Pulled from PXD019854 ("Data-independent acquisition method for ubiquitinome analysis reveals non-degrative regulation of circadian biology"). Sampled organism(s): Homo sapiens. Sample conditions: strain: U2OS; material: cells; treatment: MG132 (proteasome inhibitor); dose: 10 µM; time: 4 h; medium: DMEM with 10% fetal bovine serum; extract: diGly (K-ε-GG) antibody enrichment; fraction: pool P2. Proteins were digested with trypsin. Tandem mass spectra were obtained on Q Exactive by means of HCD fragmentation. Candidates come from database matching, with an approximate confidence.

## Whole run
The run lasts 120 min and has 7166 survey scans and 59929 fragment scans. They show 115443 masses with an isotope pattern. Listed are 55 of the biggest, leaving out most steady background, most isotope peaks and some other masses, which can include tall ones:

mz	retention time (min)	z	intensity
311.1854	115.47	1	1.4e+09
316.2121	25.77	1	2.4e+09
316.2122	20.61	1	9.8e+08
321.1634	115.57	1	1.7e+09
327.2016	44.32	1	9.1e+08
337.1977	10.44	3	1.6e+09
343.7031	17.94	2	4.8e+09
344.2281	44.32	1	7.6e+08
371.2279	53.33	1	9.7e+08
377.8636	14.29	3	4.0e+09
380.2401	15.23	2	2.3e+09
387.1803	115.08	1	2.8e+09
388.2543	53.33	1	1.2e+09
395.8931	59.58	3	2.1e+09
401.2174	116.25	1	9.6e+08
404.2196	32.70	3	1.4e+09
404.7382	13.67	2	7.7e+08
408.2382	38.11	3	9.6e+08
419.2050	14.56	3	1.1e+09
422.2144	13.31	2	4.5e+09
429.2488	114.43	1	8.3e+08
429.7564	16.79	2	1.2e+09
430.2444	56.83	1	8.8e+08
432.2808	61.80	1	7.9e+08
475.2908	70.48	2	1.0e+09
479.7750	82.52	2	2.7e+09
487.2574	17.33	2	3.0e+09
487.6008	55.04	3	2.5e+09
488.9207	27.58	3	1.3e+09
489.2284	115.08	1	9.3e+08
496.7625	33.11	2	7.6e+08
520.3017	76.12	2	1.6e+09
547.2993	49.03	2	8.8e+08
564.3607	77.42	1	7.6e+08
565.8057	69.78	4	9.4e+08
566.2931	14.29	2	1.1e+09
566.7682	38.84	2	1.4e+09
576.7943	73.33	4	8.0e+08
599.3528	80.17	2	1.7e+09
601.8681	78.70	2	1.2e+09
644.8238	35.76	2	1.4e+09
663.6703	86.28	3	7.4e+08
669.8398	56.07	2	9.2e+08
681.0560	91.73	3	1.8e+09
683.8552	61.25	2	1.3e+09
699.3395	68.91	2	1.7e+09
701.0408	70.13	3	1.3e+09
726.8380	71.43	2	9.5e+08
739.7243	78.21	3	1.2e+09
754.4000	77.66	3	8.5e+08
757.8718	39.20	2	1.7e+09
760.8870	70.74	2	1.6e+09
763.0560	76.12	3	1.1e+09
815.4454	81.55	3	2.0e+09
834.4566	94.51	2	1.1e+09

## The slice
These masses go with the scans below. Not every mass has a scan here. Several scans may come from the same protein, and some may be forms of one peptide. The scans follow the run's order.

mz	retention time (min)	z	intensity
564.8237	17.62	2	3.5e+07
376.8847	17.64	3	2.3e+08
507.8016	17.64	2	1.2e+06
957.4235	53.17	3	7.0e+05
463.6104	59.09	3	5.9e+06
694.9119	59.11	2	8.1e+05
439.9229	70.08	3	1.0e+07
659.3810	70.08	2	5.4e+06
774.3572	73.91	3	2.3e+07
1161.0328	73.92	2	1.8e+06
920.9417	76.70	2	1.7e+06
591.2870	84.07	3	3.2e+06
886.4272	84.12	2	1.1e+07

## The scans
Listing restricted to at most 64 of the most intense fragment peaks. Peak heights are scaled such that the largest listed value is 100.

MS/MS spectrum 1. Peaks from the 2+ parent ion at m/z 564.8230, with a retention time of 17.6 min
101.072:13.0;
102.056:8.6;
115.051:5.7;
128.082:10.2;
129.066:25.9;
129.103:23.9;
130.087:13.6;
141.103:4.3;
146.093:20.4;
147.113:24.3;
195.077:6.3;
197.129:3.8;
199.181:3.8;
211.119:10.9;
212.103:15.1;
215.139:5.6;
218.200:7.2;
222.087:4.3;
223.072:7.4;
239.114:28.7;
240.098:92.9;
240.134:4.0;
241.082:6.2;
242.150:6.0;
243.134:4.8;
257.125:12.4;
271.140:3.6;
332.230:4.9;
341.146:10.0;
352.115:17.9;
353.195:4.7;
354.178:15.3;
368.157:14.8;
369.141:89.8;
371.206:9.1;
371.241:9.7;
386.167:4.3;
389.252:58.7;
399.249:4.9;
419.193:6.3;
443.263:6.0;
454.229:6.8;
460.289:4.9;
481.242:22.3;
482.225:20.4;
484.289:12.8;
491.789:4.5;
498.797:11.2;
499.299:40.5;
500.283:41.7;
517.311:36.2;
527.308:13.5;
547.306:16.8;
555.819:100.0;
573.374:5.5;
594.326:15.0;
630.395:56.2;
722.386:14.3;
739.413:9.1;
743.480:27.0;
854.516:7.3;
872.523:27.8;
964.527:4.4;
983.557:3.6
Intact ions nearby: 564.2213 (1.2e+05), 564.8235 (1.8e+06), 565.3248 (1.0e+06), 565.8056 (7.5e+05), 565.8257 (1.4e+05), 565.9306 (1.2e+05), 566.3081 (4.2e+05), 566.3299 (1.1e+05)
Proposed sequence: QQELIQK(gg)K
Match probability: 99%
From: ATP-dependent DNA helicase Q1 (RECQL, P46063)
Fragment annotation:
a1	101.07
immonium E	102.06
y1-H2O	129.10
y1-NH3	130.09
y1	147.11
internal EL-CO	215.14
b2-H2O	239.11
b2-NH3	240.10
internal IQ	242.15
internal EL	243.13
b2	257.13
b3-H2O	368.16
b3-NH3	369.14
internal QK(gg)	371.21
y2-H2O	371.24
b3	386.17
y2	389.25
b4-H2O	481.24
b4-NH3	482.23
internal IQK(gg)	484.29
y7-H2O++	491.79
y3-H2O	499.30
y3-NH3	500.28
y3	517.31
prec-H2O++	555.82
b5-H2O	594.33
y4	630.40
b6-H2O	722.39
y5	743.48
y6-H2O	854.52
y6	872.52
b7-H2O	964.53
y7-NH3	983.56

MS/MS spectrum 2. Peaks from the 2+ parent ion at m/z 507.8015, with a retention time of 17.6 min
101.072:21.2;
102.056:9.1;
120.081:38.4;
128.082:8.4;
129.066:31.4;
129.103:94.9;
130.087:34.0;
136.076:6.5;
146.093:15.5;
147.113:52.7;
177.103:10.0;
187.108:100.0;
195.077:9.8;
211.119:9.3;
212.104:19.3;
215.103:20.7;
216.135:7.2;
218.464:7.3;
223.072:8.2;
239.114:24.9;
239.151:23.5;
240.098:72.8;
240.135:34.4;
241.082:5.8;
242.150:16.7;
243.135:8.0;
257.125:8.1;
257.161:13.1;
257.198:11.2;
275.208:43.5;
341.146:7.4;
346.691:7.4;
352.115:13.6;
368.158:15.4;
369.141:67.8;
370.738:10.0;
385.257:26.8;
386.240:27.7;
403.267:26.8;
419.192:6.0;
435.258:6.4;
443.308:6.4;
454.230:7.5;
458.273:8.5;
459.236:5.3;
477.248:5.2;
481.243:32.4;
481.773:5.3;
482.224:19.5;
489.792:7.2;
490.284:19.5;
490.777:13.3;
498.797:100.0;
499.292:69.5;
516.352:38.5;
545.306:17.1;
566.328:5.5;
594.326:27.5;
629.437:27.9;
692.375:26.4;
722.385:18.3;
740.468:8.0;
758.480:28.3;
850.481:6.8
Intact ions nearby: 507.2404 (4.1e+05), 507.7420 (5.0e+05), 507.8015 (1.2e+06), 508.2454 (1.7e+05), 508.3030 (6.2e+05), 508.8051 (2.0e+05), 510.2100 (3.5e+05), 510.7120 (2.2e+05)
Relative to scan 1, the neutral mass is about 114.04 Da lighter. Shared peaks include that scan's b2 and y1. Shifted by that mass: scan 1's y2 to 275.21, y3 to 403.27, y4 to 516.35, y5 to 629.44, y6 to 758.48.
Proposed sequence: QQELIQKK
Match probability: 99%
From: ATP-dependent DNA helicase Q1 (RECQL, P46063)
Fragment annotation:
a1	101.07
immonium E	102.06
y1-H2O	129.10
y1-NH3	130.09
y1	147.11
b2-H2O	239.11
b2-NH3	240.10
internal IQ	242.15
internal EL	243.14
b2	257.13
internal QK	257.16
y2-H2O	257.20
y2	275.21
b3-H2O	368.16
b3-NH3	369.14
y6-H2O++	370.74
y3-H2O	385.26
y3-NH3	386.24
y3	403.27
y7-NH3++	435.26
b4-H2O	481.24
b4-NH3	482.22
prec-H2O++	498.80
prec-NH3++	499.29
y4	516.35
b5-H2O	594.33
y5	629.44
b6-H2O	722.39
y6-H2O	740.47
y6	758.48
b7-H2O	850.48

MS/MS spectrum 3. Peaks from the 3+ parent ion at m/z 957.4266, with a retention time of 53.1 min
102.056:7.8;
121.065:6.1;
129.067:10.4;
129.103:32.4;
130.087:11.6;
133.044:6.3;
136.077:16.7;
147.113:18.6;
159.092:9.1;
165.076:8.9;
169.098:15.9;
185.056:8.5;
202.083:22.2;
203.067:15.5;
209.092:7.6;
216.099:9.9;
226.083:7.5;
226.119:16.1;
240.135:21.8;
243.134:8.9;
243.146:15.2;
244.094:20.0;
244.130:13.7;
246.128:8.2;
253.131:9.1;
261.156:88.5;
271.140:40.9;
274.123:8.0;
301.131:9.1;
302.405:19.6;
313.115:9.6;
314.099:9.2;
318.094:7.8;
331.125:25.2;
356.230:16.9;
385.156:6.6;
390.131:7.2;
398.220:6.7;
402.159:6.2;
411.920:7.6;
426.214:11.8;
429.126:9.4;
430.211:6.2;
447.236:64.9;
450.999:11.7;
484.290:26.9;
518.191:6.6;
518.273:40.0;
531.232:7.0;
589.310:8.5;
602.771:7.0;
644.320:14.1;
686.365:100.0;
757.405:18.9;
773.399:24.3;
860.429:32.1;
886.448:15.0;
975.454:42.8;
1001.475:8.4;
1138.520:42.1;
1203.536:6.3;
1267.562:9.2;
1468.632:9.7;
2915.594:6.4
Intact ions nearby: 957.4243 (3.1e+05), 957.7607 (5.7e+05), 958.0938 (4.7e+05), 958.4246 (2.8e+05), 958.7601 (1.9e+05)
Proposed sequence: IK(gg)QC(cam)LEDSDAGASNEYDSSPAAWNK
Match probability: 99%
From: ATP-dependent DNA helicase Q1 (RECQL, P46063)
Fragment annotation:
immonium E	102.06
internal AG	129.07
y1-H2O	129.10
y1-NH3	130.09
immonium C(cam)	133.04
immonium Y	136.08
y1	147.11
immonium W	159.09
internal PA	169.10
internal DS-H2O	185.06
internal SN	202.08
internal DS	203.07
internal GAS	216.10
internal NE-H2O	226.08
internal PAA	240.14
internal LE	243.13
y2-H2O	243.15
internal NE	244.09
y2-NH3	244.13
internal C(cam)L-CO	246.13
y2	261.16
internal C(cam)L	274.12
internal WN	301.13
internal SNE-H2O	313.12
internal DSD	318.09
internal SNE	331.13
b2	356.23
internal PAAW	426.21
y3-NH3	430.21
y3	447.24
b3	484.29
internal C(cam)LED	518.19
y4	518.27
internal K(gg)QC(cam)	531.23
y5	589.31
b4	644.32
y6	686.37
b5	757.41
y7	773.40
y8	860.43
b6	886.45
y9	975.45
b7	1001.48
y10	1138.52
b9	1203.54
y11	1267.56
y13	1468.63

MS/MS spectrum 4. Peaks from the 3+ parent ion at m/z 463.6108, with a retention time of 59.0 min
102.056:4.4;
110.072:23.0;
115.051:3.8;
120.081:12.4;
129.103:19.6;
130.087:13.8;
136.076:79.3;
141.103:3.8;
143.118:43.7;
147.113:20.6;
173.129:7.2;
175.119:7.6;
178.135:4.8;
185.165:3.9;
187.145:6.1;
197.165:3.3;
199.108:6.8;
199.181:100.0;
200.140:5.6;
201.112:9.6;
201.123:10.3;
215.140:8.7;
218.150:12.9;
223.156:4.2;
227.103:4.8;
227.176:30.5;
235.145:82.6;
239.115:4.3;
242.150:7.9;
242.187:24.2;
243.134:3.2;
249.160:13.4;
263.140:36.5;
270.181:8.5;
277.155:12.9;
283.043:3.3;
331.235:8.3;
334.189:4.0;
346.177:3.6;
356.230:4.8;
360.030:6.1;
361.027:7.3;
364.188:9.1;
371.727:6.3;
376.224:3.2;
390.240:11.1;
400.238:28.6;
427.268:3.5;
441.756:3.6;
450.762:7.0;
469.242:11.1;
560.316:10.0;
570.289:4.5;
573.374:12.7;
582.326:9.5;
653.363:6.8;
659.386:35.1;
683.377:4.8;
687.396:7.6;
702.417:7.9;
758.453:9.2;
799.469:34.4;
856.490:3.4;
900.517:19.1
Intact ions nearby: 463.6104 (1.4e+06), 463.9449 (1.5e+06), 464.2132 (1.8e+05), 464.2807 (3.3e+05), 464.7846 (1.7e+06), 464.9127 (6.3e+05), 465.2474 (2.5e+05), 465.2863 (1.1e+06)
Proposed sequence: LIYVTPEK(gg)IAK
Match probability: 99%
From: ATP-dependent DNA helicase Q1 (RECQL, P46063)
Fragment annotation:
immonium E	102.06
y1-H2O	129.10
y1-NH3	130.09
immonium Y	136.08
y1	147.11
internal TP	199.11
a2	199.18
y2-H2O	200.14
y2-NH3	201.12
y2	218.15
internal PE	227.10
b2	227.18
internal YV-CO	235.15
internal IY-CO	249.16
internal YV	263.14
internal IY	277.16
y3	331.24
internal YVT-H2O	346.18
internal K(gg)I	356.23
internal YVT	364.19
internal IYV	376.22
b3	390.24
y6++	400.24
internal K(gg)IA	427.27
y7-H2O++	441.76
y7++	450.76
internal PEK(gg)	469.24
internal TPEK(gg)	570.29
y4	573.37
internal PEK(gg)I	582.33
internal PEK(gg)IA	653.36
y5	702.42
y6	799.47
y7	900.52

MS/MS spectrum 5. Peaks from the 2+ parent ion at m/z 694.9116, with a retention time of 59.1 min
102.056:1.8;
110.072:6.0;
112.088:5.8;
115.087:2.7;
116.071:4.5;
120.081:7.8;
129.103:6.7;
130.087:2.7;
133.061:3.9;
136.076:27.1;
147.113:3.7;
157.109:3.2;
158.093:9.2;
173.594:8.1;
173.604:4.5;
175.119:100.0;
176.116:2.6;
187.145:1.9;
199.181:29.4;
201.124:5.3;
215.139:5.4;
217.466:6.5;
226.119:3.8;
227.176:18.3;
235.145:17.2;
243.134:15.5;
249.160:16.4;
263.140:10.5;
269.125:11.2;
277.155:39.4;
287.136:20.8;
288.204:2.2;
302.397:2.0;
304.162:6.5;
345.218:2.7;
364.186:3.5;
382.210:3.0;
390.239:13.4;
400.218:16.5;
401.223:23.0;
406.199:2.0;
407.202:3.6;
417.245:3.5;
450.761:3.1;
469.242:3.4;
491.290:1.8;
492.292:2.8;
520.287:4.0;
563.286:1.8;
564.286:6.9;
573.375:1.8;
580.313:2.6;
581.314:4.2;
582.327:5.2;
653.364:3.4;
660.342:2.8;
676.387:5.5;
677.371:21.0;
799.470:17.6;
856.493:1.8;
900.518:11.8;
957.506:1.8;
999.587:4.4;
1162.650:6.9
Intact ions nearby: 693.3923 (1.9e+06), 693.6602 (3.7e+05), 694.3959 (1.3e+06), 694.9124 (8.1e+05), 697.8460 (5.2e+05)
Same neutral mass as scan 4, at another charge and at about the same time. Recurring here: that scan's b2, b3, y1, y4, y6, y7 and y7++.
Proposed sequence: LIYVTPEK(gg)IAK
Match probability: 99%
From: ATP-dependent DNA helicase Q1 (RECQL, P46063)
Fragment annotation:
immonium E	102.06
y1-H2O	129.10
y1-NH3	130.09
immonium Y	136.08
y1	147.11
a2	199.18
y2-NH3	201.12
b2	227.18
internal YVT	364.19
b3	390.24
y7++	450.76
internal PEK(gg)	469.24
y8-H2O++	491.29
y4	573.38
internal PEK(gg)I	582.33
internal PEK(gg)IA	653.36
y6	799.47
y7	900.52
y8	999.59
y9	1162.65

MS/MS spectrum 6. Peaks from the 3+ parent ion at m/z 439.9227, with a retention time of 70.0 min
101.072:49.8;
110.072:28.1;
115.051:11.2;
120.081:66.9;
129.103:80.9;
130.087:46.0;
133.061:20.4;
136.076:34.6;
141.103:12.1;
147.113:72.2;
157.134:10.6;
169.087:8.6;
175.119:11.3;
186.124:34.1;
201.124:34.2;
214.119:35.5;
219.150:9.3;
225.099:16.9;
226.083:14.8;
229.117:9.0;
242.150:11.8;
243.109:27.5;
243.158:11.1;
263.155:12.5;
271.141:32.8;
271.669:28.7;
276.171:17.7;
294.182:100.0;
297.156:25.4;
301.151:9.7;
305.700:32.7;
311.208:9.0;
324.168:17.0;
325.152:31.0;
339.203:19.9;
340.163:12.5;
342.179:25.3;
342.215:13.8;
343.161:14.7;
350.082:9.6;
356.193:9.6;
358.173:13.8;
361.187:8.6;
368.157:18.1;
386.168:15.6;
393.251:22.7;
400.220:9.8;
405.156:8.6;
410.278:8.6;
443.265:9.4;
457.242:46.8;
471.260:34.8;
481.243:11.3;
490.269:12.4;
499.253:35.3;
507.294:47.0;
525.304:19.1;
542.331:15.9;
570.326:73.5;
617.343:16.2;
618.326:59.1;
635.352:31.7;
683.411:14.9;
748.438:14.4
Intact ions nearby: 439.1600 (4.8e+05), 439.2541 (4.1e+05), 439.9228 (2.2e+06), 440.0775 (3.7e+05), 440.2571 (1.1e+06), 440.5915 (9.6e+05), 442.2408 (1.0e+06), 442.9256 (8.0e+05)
Proposed sequence: VK(gg)DILQNVFK
Match probability: 99%
From: ATP-dependent DNA helicase Q1 (RECQL, P46063)
Fragment annotation:
immonium Q	101.07
immonium F	120.08
y1-H2O	129.10
y1-NH3	130.09
y1	147.11
y2-H2O	276.17
y2	294.18
internal QNV	342.18
b2	342.22
internal LQN	356.19
internal NVF	361.19
y3	393.25
b3	457.24
internal K(gg)DI	471.26
y4-NH3	490.27
y4	507.29
a4	542.33
b4	570.33
y5-NH3	618.33
y5	635.35
b5	683.41
y6	748.44

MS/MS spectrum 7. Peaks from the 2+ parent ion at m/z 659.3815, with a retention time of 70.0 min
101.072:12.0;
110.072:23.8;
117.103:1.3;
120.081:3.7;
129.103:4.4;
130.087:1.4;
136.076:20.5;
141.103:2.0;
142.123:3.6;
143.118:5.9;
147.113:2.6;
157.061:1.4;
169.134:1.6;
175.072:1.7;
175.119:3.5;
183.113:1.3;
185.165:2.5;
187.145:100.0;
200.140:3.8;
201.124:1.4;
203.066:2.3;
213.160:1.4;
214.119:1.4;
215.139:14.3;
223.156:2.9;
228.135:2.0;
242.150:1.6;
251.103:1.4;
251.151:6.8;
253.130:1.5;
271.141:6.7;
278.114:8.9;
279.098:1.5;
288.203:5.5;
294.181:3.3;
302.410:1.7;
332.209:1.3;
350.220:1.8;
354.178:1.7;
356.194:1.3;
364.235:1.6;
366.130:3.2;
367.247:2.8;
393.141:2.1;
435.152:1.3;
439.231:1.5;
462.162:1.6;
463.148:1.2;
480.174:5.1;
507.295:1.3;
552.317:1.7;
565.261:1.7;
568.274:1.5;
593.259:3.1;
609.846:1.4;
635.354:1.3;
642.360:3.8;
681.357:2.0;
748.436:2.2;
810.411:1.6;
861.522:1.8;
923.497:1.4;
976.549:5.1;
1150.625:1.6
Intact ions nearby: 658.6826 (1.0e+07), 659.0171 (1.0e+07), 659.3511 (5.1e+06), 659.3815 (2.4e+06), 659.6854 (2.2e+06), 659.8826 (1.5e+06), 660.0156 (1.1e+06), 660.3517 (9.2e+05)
The same neutral mass as scan 6, at another charge and at about the same time. Shared peaks include scan 6's y1, y2, y4, y5 and y6.
Proposed sequence: VK(gg)DILQNVFK
Match probability: 90%
From: ATP-dependent DNA helicase Q1 (RECQL, P46063)
Fragment annotation:
immonium Q	101.07
immonium F	120.08
y1-H2O	129.10
y1-NH3	130.09
y1	147.11
y2	294.18
b3-H2O	439.23
y4	507.30
b4-H2O	552.32
y9++	609.85
y5	635.35
y6	748.44
y7	861.52
y8	976.55

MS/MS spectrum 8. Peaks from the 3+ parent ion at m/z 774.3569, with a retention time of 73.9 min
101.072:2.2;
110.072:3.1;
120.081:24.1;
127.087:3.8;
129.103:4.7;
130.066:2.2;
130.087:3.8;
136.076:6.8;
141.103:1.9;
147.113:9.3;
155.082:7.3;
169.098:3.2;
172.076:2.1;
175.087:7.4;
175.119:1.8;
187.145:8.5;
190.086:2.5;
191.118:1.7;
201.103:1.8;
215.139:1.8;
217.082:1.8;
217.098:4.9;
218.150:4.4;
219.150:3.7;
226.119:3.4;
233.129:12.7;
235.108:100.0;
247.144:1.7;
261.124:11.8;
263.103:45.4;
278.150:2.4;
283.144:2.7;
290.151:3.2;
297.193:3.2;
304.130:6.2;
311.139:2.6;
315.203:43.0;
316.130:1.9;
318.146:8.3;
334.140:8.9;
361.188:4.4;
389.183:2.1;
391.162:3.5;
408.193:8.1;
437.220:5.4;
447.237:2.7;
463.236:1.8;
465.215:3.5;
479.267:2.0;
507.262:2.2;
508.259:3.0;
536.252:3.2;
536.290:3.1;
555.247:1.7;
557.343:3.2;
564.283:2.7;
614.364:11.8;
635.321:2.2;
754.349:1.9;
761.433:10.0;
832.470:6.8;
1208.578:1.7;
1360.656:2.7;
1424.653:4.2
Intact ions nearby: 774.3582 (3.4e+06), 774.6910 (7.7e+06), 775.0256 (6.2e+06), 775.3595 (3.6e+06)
Proposed sequence: DFAGPYFVSEDNM(ox)AFGK(gg)PAK
Match probability: 99%
From: Transmembrane protein 222 (TMEM222, Q9H0R3)
Fragment annotation:
immonium F	120.08
internal GP-CO	127.09
y1-H2O	129.10
y1-NH3	130.09
immonium Y	136.08
internal PA-CO	141.10
y1	147.11
internal GP	155.08
internal PA	169.10
internal SE	217.08
y2	218.15
internal FV-CO	219.15
internal AGP	226.12
internal PY-CO	233.13
a2	235.11
internal FV	247.14
internal PY	261.12
b2	263.10
internal YF-CO	283.14
y3-H2O	297.19
internal YF	311.14
y3	315.20
b3-H2O	316.13
internal GPY	318.15
b3	334.14
internal AGPY	389.18
b4	391.16
internal PYF	408.19
internal FGK(gg)	447.24
internal GPYF	465.22
internal PYFV	507.26
y4	557.34
y5	614.36
y6	761.43
y7	832.47
y10	1208.58
y12-CH4SO	1360.66
y12	1424.65

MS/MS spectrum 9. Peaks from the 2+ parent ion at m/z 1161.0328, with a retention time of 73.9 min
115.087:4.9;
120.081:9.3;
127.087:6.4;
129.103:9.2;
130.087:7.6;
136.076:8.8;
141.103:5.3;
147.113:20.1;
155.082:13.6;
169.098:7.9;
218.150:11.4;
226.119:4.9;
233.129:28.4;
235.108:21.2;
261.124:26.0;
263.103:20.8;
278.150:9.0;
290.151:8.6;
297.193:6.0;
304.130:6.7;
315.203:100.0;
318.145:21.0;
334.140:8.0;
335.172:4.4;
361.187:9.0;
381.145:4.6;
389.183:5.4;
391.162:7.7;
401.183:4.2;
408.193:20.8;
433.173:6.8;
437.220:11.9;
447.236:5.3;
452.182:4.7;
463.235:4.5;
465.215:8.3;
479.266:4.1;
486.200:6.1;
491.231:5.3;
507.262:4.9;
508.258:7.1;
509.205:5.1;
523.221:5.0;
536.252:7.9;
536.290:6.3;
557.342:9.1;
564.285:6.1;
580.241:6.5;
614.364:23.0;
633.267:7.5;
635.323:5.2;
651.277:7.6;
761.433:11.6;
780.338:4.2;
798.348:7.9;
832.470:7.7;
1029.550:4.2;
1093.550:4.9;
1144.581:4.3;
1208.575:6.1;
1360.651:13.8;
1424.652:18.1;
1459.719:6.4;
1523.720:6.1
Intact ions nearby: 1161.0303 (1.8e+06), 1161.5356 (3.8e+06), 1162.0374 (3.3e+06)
The same neutral mass as scan 8, at another charge and at about the same time. The peaks in common include scan 8's y2, y3, y4, y5, y6, y7, y10 and y12.
Proposed sequence: DFAGPYFVSEDNM(ox)AFGK(gg)PAK
Match probability: 99%
From: Transmembrane protein 222 (TMEM222, Q9H0R3)
Fragment annotation:
immonium F	120.08
internal GP-CO	127.09
y1-H2O	129.10
y1-NH3	130.09
immonium Y	136.08
internal PA-CO	141.10
y1	147.11
internal GP	155.08
internal PA	169.10
y2	218.15
internal AGP	226.12
internal PY-CO	233.13
a2	235.11
internal PY	261.12
b2	263.10
y3-H2O	297.19
y3	315.20
internal GPY	318.15
b3	334.14
internal AGPY	389.18
b4	391.16
internal PYF	408.19
internal FGK(gg)	447.24
internal GPYF	465.22
internal PYFV	507.26
y4	557.34
y5	614.36
b6-H2O	633.27
b6	651.28
y6	761.43
b7-H2O	780.34
b7	798.35
y7	832.47
y9-CH4SO	1029.55
y9	1093.55
y10-CH4SO	1144.58
y10	1208.58
y12-CH4SO	1360.65
y12	1424.65
y13-CH4SO	1459.72
y13	1523.72

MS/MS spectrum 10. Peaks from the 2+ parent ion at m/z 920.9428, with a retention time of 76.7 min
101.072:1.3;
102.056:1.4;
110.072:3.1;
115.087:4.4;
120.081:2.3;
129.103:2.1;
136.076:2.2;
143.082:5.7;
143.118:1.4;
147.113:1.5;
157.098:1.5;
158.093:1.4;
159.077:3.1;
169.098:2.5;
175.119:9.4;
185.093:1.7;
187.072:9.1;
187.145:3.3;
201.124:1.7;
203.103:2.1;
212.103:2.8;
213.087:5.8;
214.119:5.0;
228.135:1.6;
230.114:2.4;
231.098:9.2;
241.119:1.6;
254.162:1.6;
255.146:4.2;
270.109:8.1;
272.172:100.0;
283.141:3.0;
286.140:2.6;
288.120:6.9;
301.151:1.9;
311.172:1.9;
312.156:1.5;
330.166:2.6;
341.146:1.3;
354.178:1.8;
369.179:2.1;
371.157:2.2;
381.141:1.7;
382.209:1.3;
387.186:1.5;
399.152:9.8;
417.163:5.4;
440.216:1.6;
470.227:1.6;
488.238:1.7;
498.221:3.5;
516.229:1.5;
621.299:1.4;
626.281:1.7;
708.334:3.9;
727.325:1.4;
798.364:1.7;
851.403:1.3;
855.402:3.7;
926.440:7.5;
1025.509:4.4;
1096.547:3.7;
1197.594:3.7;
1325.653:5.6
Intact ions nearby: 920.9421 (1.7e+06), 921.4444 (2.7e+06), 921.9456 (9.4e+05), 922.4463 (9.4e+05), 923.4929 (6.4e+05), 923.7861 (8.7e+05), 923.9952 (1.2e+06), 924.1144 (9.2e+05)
Proposed sequence: GETEVGATAVAFSSFDPR
Match probability: 99%
From: Cytoplasmic dynein 2 intermediate chain 2 (DYNC2I2, Q96EX3)
Fragment annotation:
immonium E	102.06
immonium F	120.08
internal VG-CO	129.10
internal VG	157.10
y1-NH3	158.09
a2	159.08
y1	175.12
internal DP-CO	185.09
b2	187.07
internal ET-CO	203.10
internal GAT-H2O	212.10
internal DP	213.09
internal VGA	228.14
internal GAT	230.11
internal ET	231.10
y2-H2O	254.16
y2-NH3	255.15
b3-H2O	270.11
y2	272.17
internal EVG	286.14
b3	288.12
internal GATA	301.15
internal TEV-H2O	312.16
internal TEV	330.17
internal TEVG	387.19
b4-H2O	399.15
b4	417.16
a5	488.24
b5-H2O	498.22
b5	516.23
y5	621.30
b7-H2O	626.28
y6	708.33
b8-H2O	727.33
b9-H2O	798.36
y7	855.40
y8	926.44
y9	1025.51
y10	1096.55
y11	1197.59
y13	1325.65

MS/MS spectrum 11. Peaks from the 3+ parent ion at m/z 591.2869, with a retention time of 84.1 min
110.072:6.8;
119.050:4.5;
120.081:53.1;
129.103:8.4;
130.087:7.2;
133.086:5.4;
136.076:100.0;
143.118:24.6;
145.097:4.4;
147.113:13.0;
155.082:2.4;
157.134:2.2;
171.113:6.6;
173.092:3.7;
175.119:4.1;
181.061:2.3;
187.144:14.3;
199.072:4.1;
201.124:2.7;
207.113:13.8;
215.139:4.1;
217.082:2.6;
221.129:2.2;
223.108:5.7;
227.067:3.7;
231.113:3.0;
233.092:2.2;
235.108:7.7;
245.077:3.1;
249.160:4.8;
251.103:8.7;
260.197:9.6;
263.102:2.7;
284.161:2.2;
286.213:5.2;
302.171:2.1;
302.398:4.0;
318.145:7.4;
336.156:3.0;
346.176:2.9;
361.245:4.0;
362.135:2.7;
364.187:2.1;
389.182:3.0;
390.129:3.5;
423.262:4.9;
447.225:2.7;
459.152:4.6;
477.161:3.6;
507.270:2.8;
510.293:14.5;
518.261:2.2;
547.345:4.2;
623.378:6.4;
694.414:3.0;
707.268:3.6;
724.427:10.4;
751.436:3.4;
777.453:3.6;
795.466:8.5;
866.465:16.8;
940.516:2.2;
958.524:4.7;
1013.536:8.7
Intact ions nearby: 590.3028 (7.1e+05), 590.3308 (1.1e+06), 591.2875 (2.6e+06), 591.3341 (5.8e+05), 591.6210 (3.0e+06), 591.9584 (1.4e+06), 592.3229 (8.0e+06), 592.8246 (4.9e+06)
Proposed sequence: EDYSFTAYATISYLK
Match probability: 99%
From: ATP-dependent DNA helicase Q1 (RECQL, P46063)
Fragment annotation:
immonium F	120.08
y1-H2O	129.10
y1-NH3	130.09
immonium Y	136.08
internal TA-CO	145.10
y1	147.11
internal TA-H2O	155.08
internal TA	173.09
internal TI-CO	187.14
internal IS	201.12
internal SF-CO	207.11
internal TI	215.14
a2	217.08
internal YS-CO	223.11
b2-H2O	227.07
internal YS-H2O	233.09
internal SF	235.11
b2	245.08
internal YS	251.10
y2	260.20
internal TIS-H2O	284.16
internal TIS	302.17
internal SFT-H2O	318.15
internal SFT	336.16
internal ISY-H2O	346.18
internal ISY	364.19
b3-H2O	390.13
y3	423.26
b4-H2O	477.16
y4	510.29
y5	623.38
y6	724.43
y7-H2O	777.45
y7	795.47
y8-H2O	940.52
y8	958.52

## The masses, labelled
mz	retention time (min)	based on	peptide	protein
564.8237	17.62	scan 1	QQELIQK(gg)K	RECQL
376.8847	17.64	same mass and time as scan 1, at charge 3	QQELIQK(gg)K	RECQL
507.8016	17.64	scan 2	QQELIQKK	RECQL
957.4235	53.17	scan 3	IK(gg)QC(cam)LEDSDAGASNEYDSSPAAWNK	RECQL
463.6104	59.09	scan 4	LIYVTPEK(gg)IAK	RECQL
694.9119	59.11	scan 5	LIYVTPEK(gg)IAK	RECQL
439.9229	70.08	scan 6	VK(gg)DILQNVFK	RECQL
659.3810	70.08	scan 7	VK(gg)DILQNVFK	RECQL
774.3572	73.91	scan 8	DFAGPYFVSEDNM(ox)AFGK(gg)PAK	TMEM222
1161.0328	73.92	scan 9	DFAGPYFVSEDNM(ox)AFGK(gg)PAK	TMEM222
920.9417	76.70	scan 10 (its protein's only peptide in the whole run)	GETEVGATAVAFSSFDPR	DYNC2I2 (rests on one peptide)
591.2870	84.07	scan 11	EDYSFTAYATISYLK	RECQL
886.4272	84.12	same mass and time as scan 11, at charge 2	EDYSFTAYATISYLK	RECQL

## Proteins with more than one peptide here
- Scans 1, 2, 3, 4, 5, 6, 7 and 11: 5 peptides of ATP-dependent DNA helicase Q1 (RECQL, P46063). These scans cover residues 32-39, 46-70, 79-88, 186-196 and 557-571 of its 649 residues.